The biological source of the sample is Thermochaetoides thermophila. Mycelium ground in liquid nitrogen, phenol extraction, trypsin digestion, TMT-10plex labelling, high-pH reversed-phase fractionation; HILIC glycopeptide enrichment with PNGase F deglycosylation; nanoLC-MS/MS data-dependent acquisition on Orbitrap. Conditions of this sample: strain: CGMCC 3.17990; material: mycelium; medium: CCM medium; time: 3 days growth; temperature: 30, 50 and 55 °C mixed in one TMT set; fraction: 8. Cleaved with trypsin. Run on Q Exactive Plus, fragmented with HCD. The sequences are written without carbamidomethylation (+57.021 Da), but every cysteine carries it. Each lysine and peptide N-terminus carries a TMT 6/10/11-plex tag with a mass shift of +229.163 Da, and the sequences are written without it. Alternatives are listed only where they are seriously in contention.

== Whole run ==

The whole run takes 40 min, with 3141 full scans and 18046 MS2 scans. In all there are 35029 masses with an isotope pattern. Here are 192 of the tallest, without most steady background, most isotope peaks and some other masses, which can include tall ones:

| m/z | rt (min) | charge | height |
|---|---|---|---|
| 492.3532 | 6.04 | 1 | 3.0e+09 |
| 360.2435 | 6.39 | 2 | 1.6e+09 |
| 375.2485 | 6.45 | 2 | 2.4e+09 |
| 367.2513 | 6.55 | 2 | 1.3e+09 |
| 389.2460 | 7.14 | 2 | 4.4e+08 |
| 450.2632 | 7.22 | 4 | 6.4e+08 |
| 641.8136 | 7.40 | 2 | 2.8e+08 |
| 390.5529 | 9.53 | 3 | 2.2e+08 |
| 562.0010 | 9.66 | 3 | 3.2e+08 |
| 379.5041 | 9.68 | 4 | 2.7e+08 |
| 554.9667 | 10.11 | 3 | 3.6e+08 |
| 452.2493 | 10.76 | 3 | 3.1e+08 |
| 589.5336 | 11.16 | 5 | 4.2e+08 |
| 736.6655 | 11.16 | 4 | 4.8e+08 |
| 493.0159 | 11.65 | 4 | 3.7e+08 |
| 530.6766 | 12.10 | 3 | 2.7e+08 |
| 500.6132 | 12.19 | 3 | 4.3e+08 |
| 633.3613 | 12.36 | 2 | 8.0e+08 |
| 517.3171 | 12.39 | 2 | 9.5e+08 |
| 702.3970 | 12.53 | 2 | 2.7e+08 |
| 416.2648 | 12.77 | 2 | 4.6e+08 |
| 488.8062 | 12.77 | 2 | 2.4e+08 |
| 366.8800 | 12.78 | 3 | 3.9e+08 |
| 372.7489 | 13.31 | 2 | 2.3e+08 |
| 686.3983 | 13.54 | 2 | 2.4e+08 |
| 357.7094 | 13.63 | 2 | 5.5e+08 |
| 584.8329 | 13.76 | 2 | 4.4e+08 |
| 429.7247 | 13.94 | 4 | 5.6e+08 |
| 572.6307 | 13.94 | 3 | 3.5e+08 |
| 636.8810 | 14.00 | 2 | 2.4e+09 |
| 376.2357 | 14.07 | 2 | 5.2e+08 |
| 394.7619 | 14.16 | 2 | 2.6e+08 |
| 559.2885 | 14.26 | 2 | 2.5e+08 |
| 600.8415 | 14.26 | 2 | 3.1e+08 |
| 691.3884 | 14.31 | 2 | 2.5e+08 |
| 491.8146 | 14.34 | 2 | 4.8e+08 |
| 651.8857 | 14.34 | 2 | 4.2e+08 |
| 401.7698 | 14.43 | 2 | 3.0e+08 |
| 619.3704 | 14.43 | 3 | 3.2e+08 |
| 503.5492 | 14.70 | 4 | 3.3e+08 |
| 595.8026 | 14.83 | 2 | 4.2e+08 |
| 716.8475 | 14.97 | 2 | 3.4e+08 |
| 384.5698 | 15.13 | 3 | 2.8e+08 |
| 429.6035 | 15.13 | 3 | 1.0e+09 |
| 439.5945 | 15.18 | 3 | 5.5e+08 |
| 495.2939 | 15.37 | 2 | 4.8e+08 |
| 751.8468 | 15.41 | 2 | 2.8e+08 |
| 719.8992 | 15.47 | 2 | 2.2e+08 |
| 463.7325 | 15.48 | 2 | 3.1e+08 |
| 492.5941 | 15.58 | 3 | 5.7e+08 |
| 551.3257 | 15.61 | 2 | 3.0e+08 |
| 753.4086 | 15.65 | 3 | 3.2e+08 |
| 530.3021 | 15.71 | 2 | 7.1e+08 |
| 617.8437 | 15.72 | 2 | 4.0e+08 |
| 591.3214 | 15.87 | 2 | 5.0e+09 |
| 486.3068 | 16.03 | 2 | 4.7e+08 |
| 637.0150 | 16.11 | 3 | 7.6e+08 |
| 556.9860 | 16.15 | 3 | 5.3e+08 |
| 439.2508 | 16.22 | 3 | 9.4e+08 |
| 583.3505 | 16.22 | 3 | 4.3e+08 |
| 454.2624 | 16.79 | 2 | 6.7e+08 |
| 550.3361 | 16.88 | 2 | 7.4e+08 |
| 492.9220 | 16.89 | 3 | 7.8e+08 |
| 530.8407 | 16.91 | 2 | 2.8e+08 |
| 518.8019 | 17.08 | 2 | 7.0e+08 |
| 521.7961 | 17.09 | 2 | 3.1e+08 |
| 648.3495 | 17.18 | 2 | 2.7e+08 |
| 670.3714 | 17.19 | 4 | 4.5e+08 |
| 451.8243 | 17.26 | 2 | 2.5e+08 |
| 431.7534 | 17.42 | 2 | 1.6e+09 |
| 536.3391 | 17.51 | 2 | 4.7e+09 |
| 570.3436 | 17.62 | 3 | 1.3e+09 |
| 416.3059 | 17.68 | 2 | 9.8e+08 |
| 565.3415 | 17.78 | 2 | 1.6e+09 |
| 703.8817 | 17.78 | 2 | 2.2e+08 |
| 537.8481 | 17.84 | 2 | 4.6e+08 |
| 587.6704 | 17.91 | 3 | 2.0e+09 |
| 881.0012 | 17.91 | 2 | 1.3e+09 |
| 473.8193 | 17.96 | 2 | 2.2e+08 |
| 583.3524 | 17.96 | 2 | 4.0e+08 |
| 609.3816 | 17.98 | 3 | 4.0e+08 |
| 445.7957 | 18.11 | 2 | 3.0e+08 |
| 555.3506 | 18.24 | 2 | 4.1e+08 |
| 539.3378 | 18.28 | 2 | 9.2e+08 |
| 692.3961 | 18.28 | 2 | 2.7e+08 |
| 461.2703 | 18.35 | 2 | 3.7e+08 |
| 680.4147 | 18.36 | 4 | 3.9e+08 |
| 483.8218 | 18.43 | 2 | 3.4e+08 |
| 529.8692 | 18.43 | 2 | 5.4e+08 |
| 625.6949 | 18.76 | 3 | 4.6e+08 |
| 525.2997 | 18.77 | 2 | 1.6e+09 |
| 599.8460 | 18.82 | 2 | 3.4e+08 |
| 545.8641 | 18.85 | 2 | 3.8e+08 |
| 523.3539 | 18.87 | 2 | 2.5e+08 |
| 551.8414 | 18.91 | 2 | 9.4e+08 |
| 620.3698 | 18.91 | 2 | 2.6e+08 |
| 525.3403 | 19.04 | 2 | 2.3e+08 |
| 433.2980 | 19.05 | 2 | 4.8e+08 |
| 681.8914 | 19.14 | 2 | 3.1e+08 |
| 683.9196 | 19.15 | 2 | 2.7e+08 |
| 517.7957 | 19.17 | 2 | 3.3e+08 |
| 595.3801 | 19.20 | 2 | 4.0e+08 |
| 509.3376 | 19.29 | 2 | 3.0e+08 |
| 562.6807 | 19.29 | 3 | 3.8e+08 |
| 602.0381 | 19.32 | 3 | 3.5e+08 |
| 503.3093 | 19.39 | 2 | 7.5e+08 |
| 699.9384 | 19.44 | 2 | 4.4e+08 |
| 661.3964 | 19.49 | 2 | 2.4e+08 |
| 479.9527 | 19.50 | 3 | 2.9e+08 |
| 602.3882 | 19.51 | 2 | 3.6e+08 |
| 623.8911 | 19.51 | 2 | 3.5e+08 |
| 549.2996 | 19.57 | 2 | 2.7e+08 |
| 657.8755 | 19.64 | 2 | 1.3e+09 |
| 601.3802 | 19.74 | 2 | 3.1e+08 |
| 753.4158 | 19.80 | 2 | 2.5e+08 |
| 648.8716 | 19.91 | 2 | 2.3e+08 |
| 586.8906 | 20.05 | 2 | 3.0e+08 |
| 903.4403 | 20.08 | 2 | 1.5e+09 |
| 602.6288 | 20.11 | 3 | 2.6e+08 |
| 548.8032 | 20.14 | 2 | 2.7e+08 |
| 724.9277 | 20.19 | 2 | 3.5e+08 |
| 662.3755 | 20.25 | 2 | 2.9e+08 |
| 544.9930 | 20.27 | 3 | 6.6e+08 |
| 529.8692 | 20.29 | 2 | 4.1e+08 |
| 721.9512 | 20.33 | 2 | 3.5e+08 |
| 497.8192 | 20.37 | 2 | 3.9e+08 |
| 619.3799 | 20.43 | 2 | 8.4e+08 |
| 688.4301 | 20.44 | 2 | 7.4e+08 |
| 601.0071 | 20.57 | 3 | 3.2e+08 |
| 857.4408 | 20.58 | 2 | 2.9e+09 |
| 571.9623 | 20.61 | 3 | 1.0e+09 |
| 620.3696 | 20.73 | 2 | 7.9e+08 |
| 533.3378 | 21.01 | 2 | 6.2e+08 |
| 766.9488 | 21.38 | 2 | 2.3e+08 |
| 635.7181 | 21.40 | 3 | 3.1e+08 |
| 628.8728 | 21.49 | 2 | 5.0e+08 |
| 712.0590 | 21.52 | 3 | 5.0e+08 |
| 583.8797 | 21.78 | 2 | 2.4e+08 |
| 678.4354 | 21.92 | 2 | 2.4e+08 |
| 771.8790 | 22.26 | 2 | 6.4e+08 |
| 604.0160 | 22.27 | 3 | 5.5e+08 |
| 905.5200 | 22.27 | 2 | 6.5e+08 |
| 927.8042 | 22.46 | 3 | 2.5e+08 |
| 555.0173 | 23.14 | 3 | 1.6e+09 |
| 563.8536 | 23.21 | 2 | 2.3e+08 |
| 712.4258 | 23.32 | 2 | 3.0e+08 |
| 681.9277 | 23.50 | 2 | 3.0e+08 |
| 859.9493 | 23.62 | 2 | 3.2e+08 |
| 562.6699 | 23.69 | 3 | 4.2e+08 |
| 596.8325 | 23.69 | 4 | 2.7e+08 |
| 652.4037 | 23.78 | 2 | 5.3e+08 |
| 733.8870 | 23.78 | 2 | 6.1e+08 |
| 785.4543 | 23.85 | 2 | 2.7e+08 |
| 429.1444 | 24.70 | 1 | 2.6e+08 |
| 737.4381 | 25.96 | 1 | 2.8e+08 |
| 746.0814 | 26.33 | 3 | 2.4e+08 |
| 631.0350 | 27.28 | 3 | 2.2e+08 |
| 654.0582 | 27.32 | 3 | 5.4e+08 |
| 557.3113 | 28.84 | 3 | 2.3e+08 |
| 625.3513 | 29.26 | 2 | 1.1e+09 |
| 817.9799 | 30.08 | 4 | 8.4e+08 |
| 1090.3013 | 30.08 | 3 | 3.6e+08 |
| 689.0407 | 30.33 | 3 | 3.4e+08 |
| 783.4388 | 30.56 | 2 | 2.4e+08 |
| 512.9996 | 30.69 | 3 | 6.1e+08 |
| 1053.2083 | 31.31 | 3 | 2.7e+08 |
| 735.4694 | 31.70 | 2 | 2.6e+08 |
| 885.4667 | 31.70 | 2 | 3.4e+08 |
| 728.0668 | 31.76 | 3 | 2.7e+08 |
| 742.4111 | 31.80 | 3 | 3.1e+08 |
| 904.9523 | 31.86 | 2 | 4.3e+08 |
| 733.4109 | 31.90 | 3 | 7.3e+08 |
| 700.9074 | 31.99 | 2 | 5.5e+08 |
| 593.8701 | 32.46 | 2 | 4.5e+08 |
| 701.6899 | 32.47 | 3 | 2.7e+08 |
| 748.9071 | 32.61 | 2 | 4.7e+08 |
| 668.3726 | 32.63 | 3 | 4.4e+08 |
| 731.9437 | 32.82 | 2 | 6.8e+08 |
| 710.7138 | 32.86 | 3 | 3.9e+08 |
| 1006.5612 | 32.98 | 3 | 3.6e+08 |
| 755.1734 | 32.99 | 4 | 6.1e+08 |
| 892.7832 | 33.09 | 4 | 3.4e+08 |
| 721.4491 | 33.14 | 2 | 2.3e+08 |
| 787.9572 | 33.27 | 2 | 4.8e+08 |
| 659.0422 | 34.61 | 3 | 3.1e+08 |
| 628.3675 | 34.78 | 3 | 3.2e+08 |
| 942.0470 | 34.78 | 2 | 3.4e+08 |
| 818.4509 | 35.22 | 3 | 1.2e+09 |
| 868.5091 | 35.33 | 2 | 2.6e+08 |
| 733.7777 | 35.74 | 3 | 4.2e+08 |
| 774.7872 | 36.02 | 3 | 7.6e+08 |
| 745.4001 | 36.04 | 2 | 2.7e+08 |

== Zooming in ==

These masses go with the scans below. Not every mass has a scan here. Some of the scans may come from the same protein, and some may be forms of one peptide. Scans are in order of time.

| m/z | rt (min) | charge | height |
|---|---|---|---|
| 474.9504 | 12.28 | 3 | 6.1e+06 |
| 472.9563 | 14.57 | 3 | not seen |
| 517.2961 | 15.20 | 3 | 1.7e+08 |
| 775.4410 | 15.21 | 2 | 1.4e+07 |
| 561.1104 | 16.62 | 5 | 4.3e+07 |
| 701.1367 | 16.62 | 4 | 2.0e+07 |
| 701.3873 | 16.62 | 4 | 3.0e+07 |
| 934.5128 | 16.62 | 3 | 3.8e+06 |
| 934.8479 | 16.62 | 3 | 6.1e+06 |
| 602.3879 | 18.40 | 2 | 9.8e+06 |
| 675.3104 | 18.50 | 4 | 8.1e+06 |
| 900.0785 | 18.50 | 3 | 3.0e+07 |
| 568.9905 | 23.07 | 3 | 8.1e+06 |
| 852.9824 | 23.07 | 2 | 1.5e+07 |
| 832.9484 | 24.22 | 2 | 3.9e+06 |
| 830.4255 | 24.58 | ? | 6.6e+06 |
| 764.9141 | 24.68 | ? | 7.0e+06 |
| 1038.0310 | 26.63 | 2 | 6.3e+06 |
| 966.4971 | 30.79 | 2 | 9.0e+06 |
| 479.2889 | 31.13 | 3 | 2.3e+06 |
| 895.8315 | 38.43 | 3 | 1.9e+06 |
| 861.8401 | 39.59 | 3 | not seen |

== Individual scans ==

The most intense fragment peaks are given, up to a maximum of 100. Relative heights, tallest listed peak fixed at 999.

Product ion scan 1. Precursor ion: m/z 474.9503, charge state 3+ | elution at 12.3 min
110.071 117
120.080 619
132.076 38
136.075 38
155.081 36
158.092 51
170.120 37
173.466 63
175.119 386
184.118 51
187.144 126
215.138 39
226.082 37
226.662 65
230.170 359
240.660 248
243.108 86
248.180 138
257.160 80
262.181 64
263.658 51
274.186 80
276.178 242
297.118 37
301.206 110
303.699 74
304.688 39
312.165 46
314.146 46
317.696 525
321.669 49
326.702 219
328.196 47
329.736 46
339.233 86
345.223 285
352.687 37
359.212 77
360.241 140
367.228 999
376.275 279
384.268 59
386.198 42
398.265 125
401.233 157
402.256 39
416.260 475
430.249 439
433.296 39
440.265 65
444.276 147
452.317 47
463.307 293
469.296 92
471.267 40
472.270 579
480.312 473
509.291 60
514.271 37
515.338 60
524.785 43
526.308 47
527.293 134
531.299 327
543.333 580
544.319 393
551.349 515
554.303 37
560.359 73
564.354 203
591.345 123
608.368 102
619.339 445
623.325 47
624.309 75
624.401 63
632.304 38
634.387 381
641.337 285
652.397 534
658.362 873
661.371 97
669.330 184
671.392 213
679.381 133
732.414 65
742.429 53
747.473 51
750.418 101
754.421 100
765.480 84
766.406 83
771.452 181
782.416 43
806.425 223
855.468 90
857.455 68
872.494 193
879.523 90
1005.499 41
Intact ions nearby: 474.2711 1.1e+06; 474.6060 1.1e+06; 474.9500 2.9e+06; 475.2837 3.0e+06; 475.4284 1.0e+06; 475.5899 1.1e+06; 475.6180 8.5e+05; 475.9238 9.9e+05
Interpretation: HLATLNQAAVR, 99%
Fragment annotation:
110.071: H immonium
158.092: y1-NH3
175.119: y1
184.118: b1++
187.144: int(TL-CO)
215.138: int(TL)
230.170: tag ion
240.660: b2++
243.108: int(NQ)
257.160: y2-NH3
274.186: y2
276.178: b3++
314.146: int(NQA)
317.696: b4-H2O++
326.702: b4++
328.196: y3-NH3
339.233: a1
345.223: y3
367.228: b1
416.260: y4
440.265: b6++
452.317: a2
472.270: y9++
480.312: b2
527.293: y5-NH3
531.299: b8-NH3++
544.319: y5
551.349: b3
624.401: a4
634.387: b4-H2O
641.337: y6-NH3
652.397: b4
658.362: y6
747.473: b5-H2O
754.421: y7-NH3
765.480: b5
771.452: y7
855.468: y8-NH3
872.494: y8
879.523: b6

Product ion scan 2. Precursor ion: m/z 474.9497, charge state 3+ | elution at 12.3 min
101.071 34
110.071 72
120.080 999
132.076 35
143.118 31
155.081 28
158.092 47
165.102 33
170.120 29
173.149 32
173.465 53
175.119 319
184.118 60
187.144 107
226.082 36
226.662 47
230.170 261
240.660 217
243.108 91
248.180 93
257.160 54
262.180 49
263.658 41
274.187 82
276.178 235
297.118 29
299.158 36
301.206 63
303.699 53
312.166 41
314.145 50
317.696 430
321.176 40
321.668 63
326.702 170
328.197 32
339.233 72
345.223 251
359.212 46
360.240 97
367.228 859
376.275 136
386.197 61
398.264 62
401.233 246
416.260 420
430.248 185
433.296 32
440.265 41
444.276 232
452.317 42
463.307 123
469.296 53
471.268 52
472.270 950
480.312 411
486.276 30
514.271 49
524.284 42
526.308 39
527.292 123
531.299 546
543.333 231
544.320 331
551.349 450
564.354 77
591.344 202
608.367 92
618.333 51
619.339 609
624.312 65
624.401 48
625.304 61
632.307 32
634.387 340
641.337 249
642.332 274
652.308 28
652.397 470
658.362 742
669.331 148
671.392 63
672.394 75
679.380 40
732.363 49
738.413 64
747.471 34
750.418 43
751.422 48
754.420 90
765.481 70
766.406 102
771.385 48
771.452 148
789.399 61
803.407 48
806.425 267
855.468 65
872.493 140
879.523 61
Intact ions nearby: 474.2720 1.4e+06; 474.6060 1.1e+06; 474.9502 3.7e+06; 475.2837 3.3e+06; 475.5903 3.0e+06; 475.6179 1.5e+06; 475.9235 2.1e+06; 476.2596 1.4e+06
The same precursor as scan 1 and at about the same time. The peaks in common include that scan's y2, y3, y4, y5, y6, y7, y8 and y9++.
Interpretation: HLATLNQAAVR, 99%
Fragment annotation:
101.071: Q immonium
110.071: H immonium
158.092: y1-NH3
175.119: y1
184.118: b1++
230.170: tag ion
240.660: b2++
243.108: int(NQ)
257.160: y2-NH3
274.187: y2
276.178: b3++
314.145: int(NQA)
317.696: b4-H2O++
326.702: b4++
328.197: y3-NH3
339.233: a1
345.223: y3
367.228: b1
416.260: y4
440.265: b6++
452.317: a2
472.270: y9++
480.312: b2
527.292: y5-NH3
531.299: b8-NH3++
544.320: y5
551.349: b3
624.401: a4
634.387: b4-H2O
641.337: y6-NH3
652.397: b4
658.362: y6
747.471: b5-H2O
754.420: y7-NH3
765.481: b5
771.452: y7
855.468: y8-NH3
872.493: y8
879.523: b6

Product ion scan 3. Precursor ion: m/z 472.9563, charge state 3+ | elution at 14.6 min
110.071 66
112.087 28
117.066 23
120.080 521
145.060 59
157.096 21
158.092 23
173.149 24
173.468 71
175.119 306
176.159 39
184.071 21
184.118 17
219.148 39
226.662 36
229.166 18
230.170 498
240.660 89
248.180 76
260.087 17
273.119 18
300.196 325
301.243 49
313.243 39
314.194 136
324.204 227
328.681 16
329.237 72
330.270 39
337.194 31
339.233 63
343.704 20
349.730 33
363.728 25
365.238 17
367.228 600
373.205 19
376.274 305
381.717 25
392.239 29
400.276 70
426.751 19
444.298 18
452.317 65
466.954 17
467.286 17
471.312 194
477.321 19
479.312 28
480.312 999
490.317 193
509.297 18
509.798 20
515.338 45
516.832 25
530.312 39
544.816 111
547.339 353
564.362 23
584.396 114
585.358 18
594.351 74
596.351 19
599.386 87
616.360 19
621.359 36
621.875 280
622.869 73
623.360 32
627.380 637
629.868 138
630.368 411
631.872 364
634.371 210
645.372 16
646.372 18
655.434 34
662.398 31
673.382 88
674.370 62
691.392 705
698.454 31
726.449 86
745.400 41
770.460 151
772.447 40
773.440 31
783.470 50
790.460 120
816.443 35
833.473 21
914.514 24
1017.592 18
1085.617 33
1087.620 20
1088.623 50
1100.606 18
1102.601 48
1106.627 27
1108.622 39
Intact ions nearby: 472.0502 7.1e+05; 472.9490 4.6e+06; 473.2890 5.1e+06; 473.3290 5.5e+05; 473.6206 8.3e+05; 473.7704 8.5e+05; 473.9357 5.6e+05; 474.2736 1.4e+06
Interpretation: VAALADKDR, 99%
Fragment annotation:
112.087: R-NH3 immonium
158.092: y1-NH3
175.119: y1
230.170: tag ion
273.119: y2-NH3
301.243: a1
324.204: y3++
329.237: b1
373.205: y4-NH3++
381.717: y4++
400.276: b2
466.954: precursor-H2O+++
467.286: precursor-NH3+++
471.312: b3
509.297: y7++
509.798: y7++ M+1
544.816: y8++
564.362: b7++
584.396: b4
621.875: b8++
655.434: b5
745.400: y4-NH3
770.460: b6
816.443: y5-NH3
833.473: y5
1017.592: y7
1088.623: y8
Probable second peptide in the scan: HLFVGSGNK (3+, m/z 472.95): y1 376.274, b2 480.312, y2 490.317, y3 547.339, b3 627.380, y4 634.371, y5 691.392, b4 726.449, b5 783.470, y6 790.460

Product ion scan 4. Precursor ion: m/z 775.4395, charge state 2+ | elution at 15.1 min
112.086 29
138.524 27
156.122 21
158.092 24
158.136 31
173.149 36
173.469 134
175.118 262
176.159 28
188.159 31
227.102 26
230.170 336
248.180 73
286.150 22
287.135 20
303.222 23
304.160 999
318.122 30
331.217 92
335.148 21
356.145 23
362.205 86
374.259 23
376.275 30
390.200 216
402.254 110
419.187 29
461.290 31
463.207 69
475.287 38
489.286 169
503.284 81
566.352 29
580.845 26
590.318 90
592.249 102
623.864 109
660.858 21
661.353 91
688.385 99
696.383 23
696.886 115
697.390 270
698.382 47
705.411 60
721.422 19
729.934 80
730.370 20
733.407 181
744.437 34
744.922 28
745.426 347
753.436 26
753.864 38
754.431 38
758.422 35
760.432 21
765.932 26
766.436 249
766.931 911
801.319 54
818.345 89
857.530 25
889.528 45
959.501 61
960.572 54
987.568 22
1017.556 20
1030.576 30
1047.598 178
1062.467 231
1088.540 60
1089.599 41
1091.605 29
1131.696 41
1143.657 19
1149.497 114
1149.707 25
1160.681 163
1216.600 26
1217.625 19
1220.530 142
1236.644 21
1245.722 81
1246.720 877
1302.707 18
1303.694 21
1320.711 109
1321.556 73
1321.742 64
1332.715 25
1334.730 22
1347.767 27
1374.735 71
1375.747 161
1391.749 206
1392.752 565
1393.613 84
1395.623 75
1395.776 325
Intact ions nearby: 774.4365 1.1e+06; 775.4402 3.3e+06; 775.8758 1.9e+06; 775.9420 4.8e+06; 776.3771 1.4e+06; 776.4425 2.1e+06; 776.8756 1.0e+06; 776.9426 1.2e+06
Interpretation: CLSAIKDER, 99%
Fragment annotation:
112.086: R-NH3 immonium
158.092: y1-NH3
175.118: y1
230.170: tag ion
286.150: y2-H2O
287.135: y2-NH3
304.160: y2
362.205: a1
390.200: b1
419.187: y3
475.287: a2
503.284: b2
566.352: b6++
580.845: y8++
590.318: b3
623.864: b7++
661.353: b4
688.385: b8++
766.436: precursor-H2O++
766.931: precursor-NH3++
889.528: y5
960.572: y6
1030.576: y7-NH3
1047.598: y7
1131.696: b6
1143.657: y8-NH3
1160.681: y8
1246.720: b7

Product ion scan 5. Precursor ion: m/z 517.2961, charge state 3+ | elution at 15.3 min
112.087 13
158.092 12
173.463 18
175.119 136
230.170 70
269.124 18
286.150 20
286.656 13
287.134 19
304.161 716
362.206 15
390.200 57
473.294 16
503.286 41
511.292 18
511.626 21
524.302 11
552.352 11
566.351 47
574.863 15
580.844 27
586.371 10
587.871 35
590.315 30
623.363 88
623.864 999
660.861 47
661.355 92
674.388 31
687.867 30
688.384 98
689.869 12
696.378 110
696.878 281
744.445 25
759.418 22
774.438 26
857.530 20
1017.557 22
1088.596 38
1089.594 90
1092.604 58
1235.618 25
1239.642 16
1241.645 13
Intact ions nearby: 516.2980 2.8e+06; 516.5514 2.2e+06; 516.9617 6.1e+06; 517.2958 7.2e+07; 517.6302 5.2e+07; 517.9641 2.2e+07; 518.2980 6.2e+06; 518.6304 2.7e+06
The same neutral mass as scan 4, in a different charge state and at about the same time. Shared peaks include that scan's b3, b4, b6++, b7++, b8++, y1, y2 and y8++.
Interpretation: CLSAIKDER, 99%
Fragment annotation:
112.087: R-NH3 immonium
158.092: y1-NH3
175.119: y1
230.170: tag ion
286.150: y2-H2O
287.134: y2-NH3
304.161: y2
362.206: a1
390.200: b1
473.294: int(KD)
503.286: b2
511.292: precursor-H2O+++
511.626: precursor-NH3+++
524.302: y7++
566.351: b6++
580.844: y8++
586.371: int(IKD)
590.315: b3
623.864: b7++
661.355: b4
688.384: b8++
759.418: y4-NH3
774.438: b5

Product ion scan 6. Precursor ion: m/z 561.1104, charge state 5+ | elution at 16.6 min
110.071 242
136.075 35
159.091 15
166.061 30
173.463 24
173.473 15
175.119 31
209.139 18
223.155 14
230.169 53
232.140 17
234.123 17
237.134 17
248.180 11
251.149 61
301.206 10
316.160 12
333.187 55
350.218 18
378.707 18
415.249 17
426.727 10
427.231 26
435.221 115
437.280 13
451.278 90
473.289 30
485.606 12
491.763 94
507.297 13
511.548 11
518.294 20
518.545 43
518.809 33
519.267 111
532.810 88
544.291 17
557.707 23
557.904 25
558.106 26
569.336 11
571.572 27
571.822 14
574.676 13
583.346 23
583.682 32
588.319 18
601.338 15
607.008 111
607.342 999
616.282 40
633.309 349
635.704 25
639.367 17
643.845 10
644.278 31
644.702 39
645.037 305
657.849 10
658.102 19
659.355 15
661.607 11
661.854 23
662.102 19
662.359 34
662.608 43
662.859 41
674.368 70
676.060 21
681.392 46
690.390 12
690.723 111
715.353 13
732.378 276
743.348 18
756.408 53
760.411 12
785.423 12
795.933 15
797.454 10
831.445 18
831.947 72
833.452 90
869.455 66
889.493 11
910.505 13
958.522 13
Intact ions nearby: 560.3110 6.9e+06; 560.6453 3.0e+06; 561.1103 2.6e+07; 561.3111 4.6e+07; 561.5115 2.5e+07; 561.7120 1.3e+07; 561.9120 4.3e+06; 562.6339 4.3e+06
Interpretation: ANEKYPADKDIHVNWTGR, 99%
Fragment annotation:
110.071: H immonium
136.075: Y immonium
159.091: W immonium
175.119: y1
209.139: int(HV-CO)
223.155: int(IH-CO)
230.169: tag ion
232.140: y2
237.134: int(HV)
251.149: int(IH)
301.206: b1
316.160: y3-NH3
333.187: y3
350.218: int(IHV)
415.249: b2
435.221: y7++
451.278: b4++
473.289: int(DK)
485.606: y10+++
491.763: y8++
519.267: y4
532.810: b5++
544.291: b3
557.707: precursor-NH3^5
557.904: precursor-NH3^5 M+1
558.106: precursor-NH3^5 M+2
588.319: int(DKD)
607.342: b10+++
616.282: y5-NH3
633.309: y5
645.037: b11+++
659.355: int(ADKD)
674.368: b8++
690.723: b12+++
715.353: y6-NH3
732.378: y6
756.408: int(PADKD)
785.423: y11++
910.505: b10++

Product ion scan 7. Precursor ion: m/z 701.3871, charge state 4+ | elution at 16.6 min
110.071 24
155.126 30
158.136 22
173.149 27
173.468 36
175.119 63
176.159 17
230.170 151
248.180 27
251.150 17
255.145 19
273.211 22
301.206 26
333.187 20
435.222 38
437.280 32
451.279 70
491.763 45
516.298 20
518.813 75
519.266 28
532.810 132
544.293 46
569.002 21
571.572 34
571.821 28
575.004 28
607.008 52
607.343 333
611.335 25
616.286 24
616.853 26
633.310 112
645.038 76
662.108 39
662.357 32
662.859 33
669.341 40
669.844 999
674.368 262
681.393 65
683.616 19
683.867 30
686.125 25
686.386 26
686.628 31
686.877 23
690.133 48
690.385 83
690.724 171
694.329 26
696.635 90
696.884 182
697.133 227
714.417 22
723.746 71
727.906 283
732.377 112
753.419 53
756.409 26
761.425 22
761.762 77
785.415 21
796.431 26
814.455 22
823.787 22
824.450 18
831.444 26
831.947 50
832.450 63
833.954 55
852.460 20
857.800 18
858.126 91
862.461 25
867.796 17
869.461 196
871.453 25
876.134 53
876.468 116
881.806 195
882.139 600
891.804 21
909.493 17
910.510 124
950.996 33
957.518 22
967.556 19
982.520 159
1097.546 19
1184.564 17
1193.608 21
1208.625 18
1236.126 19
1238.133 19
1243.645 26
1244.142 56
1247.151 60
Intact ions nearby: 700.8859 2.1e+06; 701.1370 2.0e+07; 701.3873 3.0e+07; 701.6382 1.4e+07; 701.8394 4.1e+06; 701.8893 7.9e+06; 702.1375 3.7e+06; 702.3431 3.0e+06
Interpretation: ANEKYPADKDIHVNWTGR picked at isotope +1, 99%
Fragment annotation:
110.071: H immonium
175.119: y1
230.170: tag ion
251.150: int(IH)
273.211: a1
301.206: b1
333.187: y3
435.222: y7++
451.279: b4++
491.763: y8++
516.298: a3
519.266: y4
532.810: b5++
544.293: b3
569.002: b9+++
607.343: b10+++
616.286: y5-NH3
616.853: b7++
633.310: y5
645.038: b11+++
674.368: b8++
690.724: b12+++
696.635: precursor-H2O++++
696.884: precursor-NH3++++
697.133: precursor-NH3++++ M+1
723.746: b13+++
727.906: y10++
732.377: y6
753.419: y15+++
756.409: int(PADKD)
761.762: b14+++
785.415: y11++
796.431: y16+++
823.787: b15+++
869.461: y13++
876.468: b17+++
910.510: b10++
950.996: y14++
982.520: y8
1097.546: y9

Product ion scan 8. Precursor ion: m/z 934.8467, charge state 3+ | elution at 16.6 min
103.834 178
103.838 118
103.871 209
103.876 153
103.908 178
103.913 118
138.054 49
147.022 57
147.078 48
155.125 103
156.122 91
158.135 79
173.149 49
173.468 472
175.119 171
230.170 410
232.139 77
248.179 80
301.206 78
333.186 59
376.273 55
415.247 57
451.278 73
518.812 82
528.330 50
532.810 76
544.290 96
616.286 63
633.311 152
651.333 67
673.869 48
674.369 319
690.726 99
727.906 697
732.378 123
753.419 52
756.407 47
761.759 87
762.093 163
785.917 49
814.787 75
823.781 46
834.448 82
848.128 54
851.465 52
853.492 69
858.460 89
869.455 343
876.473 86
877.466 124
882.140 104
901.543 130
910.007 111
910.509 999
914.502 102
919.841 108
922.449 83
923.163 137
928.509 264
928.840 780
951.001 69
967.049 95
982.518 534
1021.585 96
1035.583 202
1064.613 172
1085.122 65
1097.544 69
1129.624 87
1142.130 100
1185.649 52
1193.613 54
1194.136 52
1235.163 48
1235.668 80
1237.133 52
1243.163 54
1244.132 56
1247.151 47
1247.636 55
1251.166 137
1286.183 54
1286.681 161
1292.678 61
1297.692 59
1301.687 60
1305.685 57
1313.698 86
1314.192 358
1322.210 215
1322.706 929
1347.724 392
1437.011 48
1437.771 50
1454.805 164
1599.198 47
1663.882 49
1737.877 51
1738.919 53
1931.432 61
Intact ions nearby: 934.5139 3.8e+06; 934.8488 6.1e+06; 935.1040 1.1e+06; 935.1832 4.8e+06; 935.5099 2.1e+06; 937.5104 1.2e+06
Interpretation: ANEKYPADKDIHVNWTGR picked at isotope +1, 99%
Fragment annotation:
175.119: y1
230.170: tag ion
232.139: y2
301.206: b1
333.186: y3
415.247: b2
451.278: b4++
532.810: b5++
544.290: b3
616.286: y5-NH3
633.311: y5
674.369: b8++
727.906: y10++
732.378: y6
753.419: y15+++
756.407: int(PADKD)
834.448: y17+++
901.543: b4
910.509: b10++
928.509: precursor-H2O+++
928.840: precursor-NH3+++
951.001: y14++
967.049: b11++
982.518: y8
1035.583: b12++
1064.613: b5
1085.122: b13++
1097.544: y9
1129.624: y15++
1142.130: b14++
1185.649: y16-NH3++
1194.136: y16++
1235.163: b15++
1235.668: b15++ M+1
1251.166: y17++
1305.685: b17-NH3++
1314.192: b17++
1347.724: b8
1437.771: y10-NH3
1454.805: y10

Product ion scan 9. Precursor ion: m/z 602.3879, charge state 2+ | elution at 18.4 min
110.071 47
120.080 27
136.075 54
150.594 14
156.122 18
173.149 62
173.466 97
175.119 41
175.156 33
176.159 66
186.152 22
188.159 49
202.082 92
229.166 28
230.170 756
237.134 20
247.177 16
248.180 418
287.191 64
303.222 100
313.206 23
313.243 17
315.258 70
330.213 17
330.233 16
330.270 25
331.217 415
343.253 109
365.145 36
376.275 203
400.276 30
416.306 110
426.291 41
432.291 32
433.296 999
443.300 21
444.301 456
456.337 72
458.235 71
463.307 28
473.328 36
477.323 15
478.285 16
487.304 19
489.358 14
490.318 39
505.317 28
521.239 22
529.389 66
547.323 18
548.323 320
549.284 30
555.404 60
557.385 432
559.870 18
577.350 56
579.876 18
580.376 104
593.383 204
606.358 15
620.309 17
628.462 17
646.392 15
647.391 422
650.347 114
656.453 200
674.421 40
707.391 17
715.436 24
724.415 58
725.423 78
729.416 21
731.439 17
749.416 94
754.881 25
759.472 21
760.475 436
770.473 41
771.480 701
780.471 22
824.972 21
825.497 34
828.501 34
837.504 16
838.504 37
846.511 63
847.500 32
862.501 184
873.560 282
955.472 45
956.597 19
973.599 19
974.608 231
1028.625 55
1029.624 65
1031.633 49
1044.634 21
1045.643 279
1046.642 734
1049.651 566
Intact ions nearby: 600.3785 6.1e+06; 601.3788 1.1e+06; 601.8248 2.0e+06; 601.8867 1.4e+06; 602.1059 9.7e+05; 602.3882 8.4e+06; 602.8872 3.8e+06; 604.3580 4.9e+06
Interpretation: TIVLDGK, 35%
Fragment annotation:
230.170: tag ion
303.222: a1
331.217: b1
376.275: y1
416.306: a2
426.291: b2-H2O
433.296: y2
444.301: b2
548.323: y3
593.383: precursor-H2O++
628.462: a4
656.453: b4
760.475: y5
771.480: b5
828.501: b6
873.560: y6

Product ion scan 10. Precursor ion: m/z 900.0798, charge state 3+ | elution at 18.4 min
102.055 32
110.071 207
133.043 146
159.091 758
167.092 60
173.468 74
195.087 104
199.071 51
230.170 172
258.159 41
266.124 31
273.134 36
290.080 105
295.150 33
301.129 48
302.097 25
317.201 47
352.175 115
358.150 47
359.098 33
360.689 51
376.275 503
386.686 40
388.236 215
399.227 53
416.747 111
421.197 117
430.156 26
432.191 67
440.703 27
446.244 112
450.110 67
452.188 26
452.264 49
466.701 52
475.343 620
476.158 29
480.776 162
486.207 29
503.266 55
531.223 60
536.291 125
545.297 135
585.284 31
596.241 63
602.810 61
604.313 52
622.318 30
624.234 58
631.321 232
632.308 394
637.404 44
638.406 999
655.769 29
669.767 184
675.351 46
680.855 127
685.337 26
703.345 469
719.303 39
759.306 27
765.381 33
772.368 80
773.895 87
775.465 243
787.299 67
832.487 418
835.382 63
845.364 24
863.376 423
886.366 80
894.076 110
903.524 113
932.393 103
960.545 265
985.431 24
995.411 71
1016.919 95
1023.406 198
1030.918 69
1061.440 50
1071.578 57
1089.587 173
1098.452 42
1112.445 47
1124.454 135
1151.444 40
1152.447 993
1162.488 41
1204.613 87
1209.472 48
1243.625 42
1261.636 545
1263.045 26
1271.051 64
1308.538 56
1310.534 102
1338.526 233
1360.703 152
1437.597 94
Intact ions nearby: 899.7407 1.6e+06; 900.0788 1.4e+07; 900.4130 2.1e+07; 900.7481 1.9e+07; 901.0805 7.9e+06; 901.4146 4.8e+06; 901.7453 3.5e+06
Interpretation: SEGEACCEWVGDEGAGHYVK, 99%
Fragment annotation:
102.055: E immonium
110.071: H immonium
133.043: C(cam) immonium
159.091: W immonium
167.092: int(GH-CO)
195.087: int(GH)
230.170: tag ion
266.124: int(AGH)
273.134: int(HY-CO)
290.080: int(CE)
301.129: int(HY)
302.097: int(GDE)
317.201: b1
358.150: int(GHY)
376.275: y1
388.236: y4++
416.747: y5++
446.244: b2
450.110: int(CCE)
452.264: y6++
475.343: y2
476.158: int(CEW)
480.776: y7++
503.266: b3
536.291: y8-H2O++
545.297: y8++
602.810: y9++
604.313: a4
622.318: y10-H2O++
631.321: y10++
632.308: b4
638.406: y3
675.351: a5
680.855: y11++
685.337: b5-H2O
703.345: b5
765.381: y12-NH3++
773.895: y12++
775.465: y4
832.487: y5
835.382: a6
845.364: b6-H2O
863.376: b6
894.076: precursor-H2O+++
903.524: y6
960.545: y7
995.411: a7
1023.406: b7
1030.918: b17++
1071.578: y8-H2O
1089.587: y8
1112.445: b18++
1124.454: a8
1152.447: b8
1204.613: y9
1243.625: y10-H2O
1261.636: y10
1310.534: a9
1338.526: b9
1360.703: y11
1437.597: b10

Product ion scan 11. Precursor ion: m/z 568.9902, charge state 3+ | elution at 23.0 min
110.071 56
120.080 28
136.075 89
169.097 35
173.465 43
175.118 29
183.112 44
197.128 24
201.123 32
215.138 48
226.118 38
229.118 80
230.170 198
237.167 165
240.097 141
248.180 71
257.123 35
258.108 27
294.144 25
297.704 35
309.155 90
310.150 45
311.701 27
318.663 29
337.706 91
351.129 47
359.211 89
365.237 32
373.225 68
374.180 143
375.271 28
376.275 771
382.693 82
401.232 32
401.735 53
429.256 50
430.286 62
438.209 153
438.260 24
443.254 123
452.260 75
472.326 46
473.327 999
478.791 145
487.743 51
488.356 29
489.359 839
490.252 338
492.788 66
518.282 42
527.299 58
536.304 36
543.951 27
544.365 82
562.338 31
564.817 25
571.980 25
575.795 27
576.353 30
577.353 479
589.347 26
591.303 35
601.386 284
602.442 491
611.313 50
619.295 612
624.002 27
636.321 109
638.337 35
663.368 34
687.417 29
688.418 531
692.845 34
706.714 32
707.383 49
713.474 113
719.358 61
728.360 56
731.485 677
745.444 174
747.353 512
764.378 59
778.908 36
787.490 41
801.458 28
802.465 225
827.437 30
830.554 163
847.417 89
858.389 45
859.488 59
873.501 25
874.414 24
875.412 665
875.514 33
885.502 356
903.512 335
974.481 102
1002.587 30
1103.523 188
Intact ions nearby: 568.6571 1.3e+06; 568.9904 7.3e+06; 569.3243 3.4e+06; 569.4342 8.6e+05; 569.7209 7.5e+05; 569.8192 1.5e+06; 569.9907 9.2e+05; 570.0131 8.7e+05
Interpretation: EMEQQVEILK, 99%
Fragment annotation:
201.123: int(VE-CO)
229.118: int(VE)
230.170: tag ion
240.097: int(EQ-H2O)
257.123: int(QQ)
258.108: int(EQ)
359.211: b1
376.275: y1
489.359: y2
490.252: b2
591.303: a3
602.442: y3
619.295: b3
713.474: y4-H2O
719.358: a4
731.485: y4
747.353: b4
830.554: y5
847.417: a5
858.389: b5-NH3
875.412: b5
974.481: b6
1103.523: b7

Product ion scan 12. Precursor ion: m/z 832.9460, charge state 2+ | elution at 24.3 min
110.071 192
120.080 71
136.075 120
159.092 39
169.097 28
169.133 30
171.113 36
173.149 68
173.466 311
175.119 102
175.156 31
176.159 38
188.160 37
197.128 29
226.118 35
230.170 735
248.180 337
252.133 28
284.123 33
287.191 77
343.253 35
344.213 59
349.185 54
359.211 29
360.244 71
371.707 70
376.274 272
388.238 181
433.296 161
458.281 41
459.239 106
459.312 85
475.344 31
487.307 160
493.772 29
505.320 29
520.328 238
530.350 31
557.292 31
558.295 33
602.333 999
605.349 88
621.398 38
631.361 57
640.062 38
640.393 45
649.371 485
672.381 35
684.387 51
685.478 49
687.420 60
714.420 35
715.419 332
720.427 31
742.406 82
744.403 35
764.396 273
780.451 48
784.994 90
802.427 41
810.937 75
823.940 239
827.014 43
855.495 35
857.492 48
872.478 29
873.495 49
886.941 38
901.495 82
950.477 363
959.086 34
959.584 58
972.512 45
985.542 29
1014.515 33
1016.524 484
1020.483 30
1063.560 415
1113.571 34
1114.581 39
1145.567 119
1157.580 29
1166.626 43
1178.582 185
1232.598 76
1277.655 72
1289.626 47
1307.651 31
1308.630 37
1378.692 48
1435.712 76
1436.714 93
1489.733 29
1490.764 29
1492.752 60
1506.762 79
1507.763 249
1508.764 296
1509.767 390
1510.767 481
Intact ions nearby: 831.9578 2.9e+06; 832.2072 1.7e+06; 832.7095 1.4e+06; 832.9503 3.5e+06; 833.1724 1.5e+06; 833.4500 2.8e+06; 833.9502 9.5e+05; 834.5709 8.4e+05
Interpretation: GTVDIWDESGK, 99%
Fragment annotation:
159.092: W immonium
230.170: tag ion
287.191: b1
360.244: a2
376.274: y1
388.238: b2
433.296: y2
459.312: a3
487.307: b3
520.328: y3
602.333: b4
631.361: y4-H2O
649.371: y4
687.420: a5
715.419: b5
764.396: y5
823.940: precursor-H2O++
901.495: b6
950.477: y6
1016.524: b7
1063.560: y7
1145.567: b8
1178.582: y8
1232.598: b9
1277.655: y9
1289.626: b10
1378.692: y10

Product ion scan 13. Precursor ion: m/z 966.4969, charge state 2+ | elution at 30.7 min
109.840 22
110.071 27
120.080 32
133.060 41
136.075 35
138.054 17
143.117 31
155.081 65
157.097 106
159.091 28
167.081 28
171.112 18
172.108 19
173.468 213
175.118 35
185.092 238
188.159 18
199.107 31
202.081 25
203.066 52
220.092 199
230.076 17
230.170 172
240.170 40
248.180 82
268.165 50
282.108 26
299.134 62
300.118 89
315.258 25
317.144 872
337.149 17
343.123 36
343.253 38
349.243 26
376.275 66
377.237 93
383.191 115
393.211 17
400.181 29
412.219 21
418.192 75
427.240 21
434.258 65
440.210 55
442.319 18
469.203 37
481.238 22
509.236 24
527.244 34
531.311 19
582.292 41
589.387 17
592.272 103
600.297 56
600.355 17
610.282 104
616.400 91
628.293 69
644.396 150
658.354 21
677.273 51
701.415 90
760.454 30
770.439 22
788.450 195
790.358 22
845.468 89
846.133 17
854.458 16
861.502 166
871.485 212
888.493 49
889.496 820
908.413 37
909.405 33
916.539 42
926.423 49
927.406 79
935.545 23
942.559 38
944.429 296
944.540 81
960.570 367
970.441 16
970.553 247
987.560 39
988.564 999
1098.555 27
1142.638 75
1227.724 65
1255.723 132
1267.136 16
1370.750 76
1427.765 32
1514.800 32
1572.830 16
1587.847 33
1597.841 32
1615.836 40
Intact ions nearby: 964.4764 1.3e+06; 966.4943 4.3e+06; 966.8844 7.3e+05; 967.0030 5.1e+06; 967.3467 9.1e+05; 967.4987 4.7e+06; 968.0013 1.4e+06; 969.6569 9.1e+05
Interpretation: not identified

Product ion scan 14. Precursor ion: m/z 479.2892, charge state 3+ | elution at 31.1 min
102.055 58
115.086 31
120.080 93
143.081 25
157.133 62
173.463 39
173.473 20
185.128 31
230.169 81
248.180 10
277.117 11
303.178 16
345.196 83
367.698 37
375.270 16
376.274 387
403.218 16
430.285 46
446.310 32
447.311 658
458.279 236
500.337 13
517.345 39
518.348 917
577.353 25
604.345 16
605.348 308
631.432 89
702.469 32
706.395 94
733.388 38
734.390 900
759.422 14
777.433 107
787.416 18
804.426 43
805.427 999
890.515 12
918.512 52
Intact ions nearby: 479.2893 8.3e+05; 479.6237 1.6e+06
Interpretation: DIFQ(+0.98)AIAAK, 99%
Fragment annotation:
115.086: int(AA-CO)
120.080: F immonium
143.081: int(AA)
157.133: int(AI-CO)
185.128: int(AI)
230.169: tag ion
277.117: int(FQ(+0.98))
345.196: b1
376.274: y1
430.285: a2
447.311: y2
458.279: b2
500.337: y3-H2O
518.348: y3
577.353: a3
605.348: b3
631.432: y4
702.469: y5
706.395: a4
734.390: b4
777.433: a5
787.416: b5-H2O
805.427: b5
890.515: a6
918.512: b6

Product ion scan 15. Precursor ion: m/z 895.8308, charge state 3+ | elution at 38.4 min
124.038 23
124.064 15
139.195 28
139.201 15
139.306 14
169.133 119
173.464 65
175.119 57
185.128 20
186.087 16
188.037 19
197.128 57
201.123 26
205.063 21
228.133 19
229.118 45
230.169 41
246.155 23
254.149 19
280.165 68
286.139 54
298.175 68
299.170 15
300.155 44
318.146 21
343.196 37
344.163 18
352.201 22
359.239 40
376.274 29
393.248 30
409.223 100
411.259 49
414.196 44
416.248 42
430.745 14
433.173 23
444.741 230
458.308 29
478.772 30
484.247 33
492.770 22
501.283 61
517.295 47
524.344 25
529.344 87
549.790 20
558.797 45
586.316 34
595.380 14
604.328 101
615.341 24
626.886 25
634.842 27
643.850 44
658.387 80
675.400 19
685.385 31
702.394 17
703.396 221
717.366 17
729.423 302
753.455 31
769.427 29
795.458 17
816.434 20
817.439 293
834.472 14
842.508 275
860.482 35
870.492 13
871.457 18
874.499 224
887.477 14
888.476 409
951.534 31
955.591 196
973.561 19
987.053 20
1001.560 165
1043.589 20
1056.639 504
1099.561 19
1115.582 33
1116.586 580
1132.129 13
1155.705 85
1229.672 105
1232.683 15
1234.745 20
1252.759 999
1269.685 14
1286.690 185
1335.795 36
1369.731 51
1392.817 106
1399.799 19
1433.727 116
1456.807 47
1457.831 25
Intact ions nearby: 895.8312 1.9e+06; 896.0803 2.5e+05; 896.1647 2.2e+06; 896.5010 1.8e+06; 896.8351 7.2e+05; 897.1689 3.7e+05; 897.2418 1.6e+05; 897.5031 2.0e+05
Interpretation: WTSVNALDLGM(+15.99)PVTLIAEAVLAR, 99%
Fragment annotation:
169.133: int(PV-CO)
175.119: y1
185.128: int(AL)
186.087: int(NA)
197.128: int(PV)
201.123: int(VT)
205.063: int(GM(+15.99))
229.118: int(LD)
230.169: tag ion
246.155: y2
280.165: int(PVT-H2O)
286.139: int(DLG)
298.175: int(PVT)
299.170: int(NAL)
300.155: int(ALD)
318.146: int(LGM(+15.99))
344.163: int(M(+15.99)PV)
359.239: y3
411.259: int(PVTL)
414.196: int(NALD)
416.248: b1
433.173: int(DLGM(+15.99))
458.308: y4
517.295: b2
524.344: int(PVTLI)
529.344: y5
586.316: b3-H2O
595.380: int(PVTLIA)
604.328: b3
626.886: y12++
658.387: y6
675.400: a4
685.385: b4-H2O
703.396: b4
729.423: y7
817.439: b5
842.508: y8
860.482: a6
871.457: b6-NH3
874.499: precursor-CH4SO+++
888.476: b6
955.591: y9
973.561: a7
1001.560: b7
1056.639: y10
1099.561: b8-NH3
1116.586: b8
1155.705: y11
1229.672: b9
1234.745: y12-H2O
1252.759: y12
1286.690: b10
1335.795: y13-CH4SO
1369.731: b11-CH4SO
1392.817: y14-CH4SO
1399.799: y13
1433.727: b11
1456.807: y14

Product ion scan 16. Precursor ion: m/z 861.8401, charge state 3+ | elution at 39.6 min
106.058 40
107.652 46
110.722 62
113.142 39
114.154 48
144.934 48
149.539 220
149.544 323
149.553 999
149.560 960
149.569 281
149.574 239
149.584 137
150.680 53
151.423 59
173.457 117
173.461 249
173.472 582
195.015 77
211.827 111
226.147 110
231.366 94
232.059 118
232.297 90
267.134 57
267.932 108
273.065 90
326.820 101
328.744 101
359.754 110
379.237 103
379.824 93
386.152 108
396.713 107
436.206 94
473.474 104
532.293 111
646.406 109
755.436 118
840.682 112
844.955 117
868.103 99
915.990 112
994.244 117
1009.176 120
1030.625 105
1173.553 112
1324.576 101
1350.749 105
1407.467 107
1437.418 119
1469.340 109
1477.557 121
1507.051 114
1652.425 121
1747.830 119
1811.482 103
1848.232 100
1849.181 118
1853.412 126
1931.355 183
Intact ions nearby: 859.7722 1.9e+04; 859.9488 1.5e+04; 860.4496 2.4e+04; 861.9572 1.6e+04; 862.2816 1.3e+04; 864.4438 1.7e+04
Interpretation: no confident match

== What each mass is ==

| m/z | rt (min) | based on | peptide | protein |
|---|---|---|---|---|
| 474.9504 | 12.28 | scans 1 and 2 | HLATLNQAAVR | ALG13 |
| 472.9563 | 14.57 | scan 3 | VAALADKDR | ALG13 |
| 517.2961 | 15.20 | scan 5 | CLSAIKDER | 6-phosphogluconate dehydrogenase, decarboxylating (G0SEZ8) |
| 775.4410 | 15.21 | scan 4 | CLSAIKDER | 6-phosphogluconate dehydrogenase, decarboxylating (G0SEZ8) |
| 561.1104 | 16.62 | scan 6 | ANEKYPADKDIHVNWTGR | 6-phosphogluconate dehydrogenase, decarboxylating (G0SEZ8) |
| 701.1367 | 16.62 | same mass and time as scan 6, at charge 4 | ANEKYPADKDIHVNWTGR | 6-phosphogluconate dehydrogenase, decarboxylating (G0SEZ8) |
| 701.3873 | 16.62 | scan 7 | ANEKYPADKDIHVNWTGR picked at isotope +1 | 6-phosphogluconate dehydrogenase, decarboxylating (G0SEZ8) |
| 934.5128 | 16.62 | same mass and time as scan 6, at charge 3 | ANEKYPADKDIHVNWTGR | 6-phosphogluconate dehydrogenase, decarboxylating (G0SEZ8) |
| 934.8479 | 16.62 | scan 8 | ANEKYPADKDIHVNWTGR picked at isotope +1 | 6-phosphogluconate dehydrogenase, decarboxylating (G0SEZ8) |
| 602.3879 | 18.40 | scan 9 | TIVLDGK (only a guess) | - |
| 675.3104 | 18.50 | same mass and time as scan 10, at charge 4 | SEGEACCEWVGDEGAGHYVK | 6-phosphogluconate dehydrogenase, decarboxylating (G0SEZ8) |
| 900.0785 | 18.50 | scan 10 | SEGEACCEWVGDEGAGHYVK | 6-phosphogluconate dehydrogenase, decarboxylating (G0SEZ8) |
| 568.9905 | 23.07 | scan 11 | EMEQQVEILK | Uncharacterized protein (G0S106) |
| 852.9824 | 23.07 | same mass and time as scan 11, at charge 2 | EMEQQVEILK | Uncharacterized protein (G0S106) |
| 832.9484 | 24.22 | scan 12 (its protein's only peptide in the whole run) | GTVDIWDESGK | WD40 repeat-containing protein (G0RXW4) (rests on one peptide) |
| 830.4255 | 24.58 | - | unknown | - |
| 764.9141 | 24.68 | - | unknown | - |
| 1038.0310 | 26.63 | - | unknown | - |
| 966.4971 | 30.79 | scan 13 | unknown | - |
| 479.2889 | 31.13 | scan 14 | DIFQ(+0.98)AIAAK | 6-phosphogluconate dehydrogenase, decarboxylating (G0SEZ8) |
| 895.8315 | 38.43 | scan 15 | WTSVNALDLGM(+15.99)PVTLIAEAVLAR | 6-phosphogluconate dehydrogenase, decarboxylating (G0SEZ8) |
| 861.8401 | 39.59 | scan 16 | unknown | - |

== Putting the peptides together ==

- Scans 1, 2 and 3: 2 peptides of UDP-N-acetylglucosamine transferase subunit ALG13 (ALG13, G0S9I9, Chaetomium thermophilum). These scans cover residues 69-77 and 216-226 of its 245 residues.
- Scans 4, 5, 6, 7, 8, 10, 14 and 15: 5 peptides of 6-phosphogluconate dehydrogenase, decarboxylating (CTHT_0060270, G0SEZ8, Chaetomium thermophilum). These scans cover residues 193-221, 303-334 and 500-517 of its 528 residues.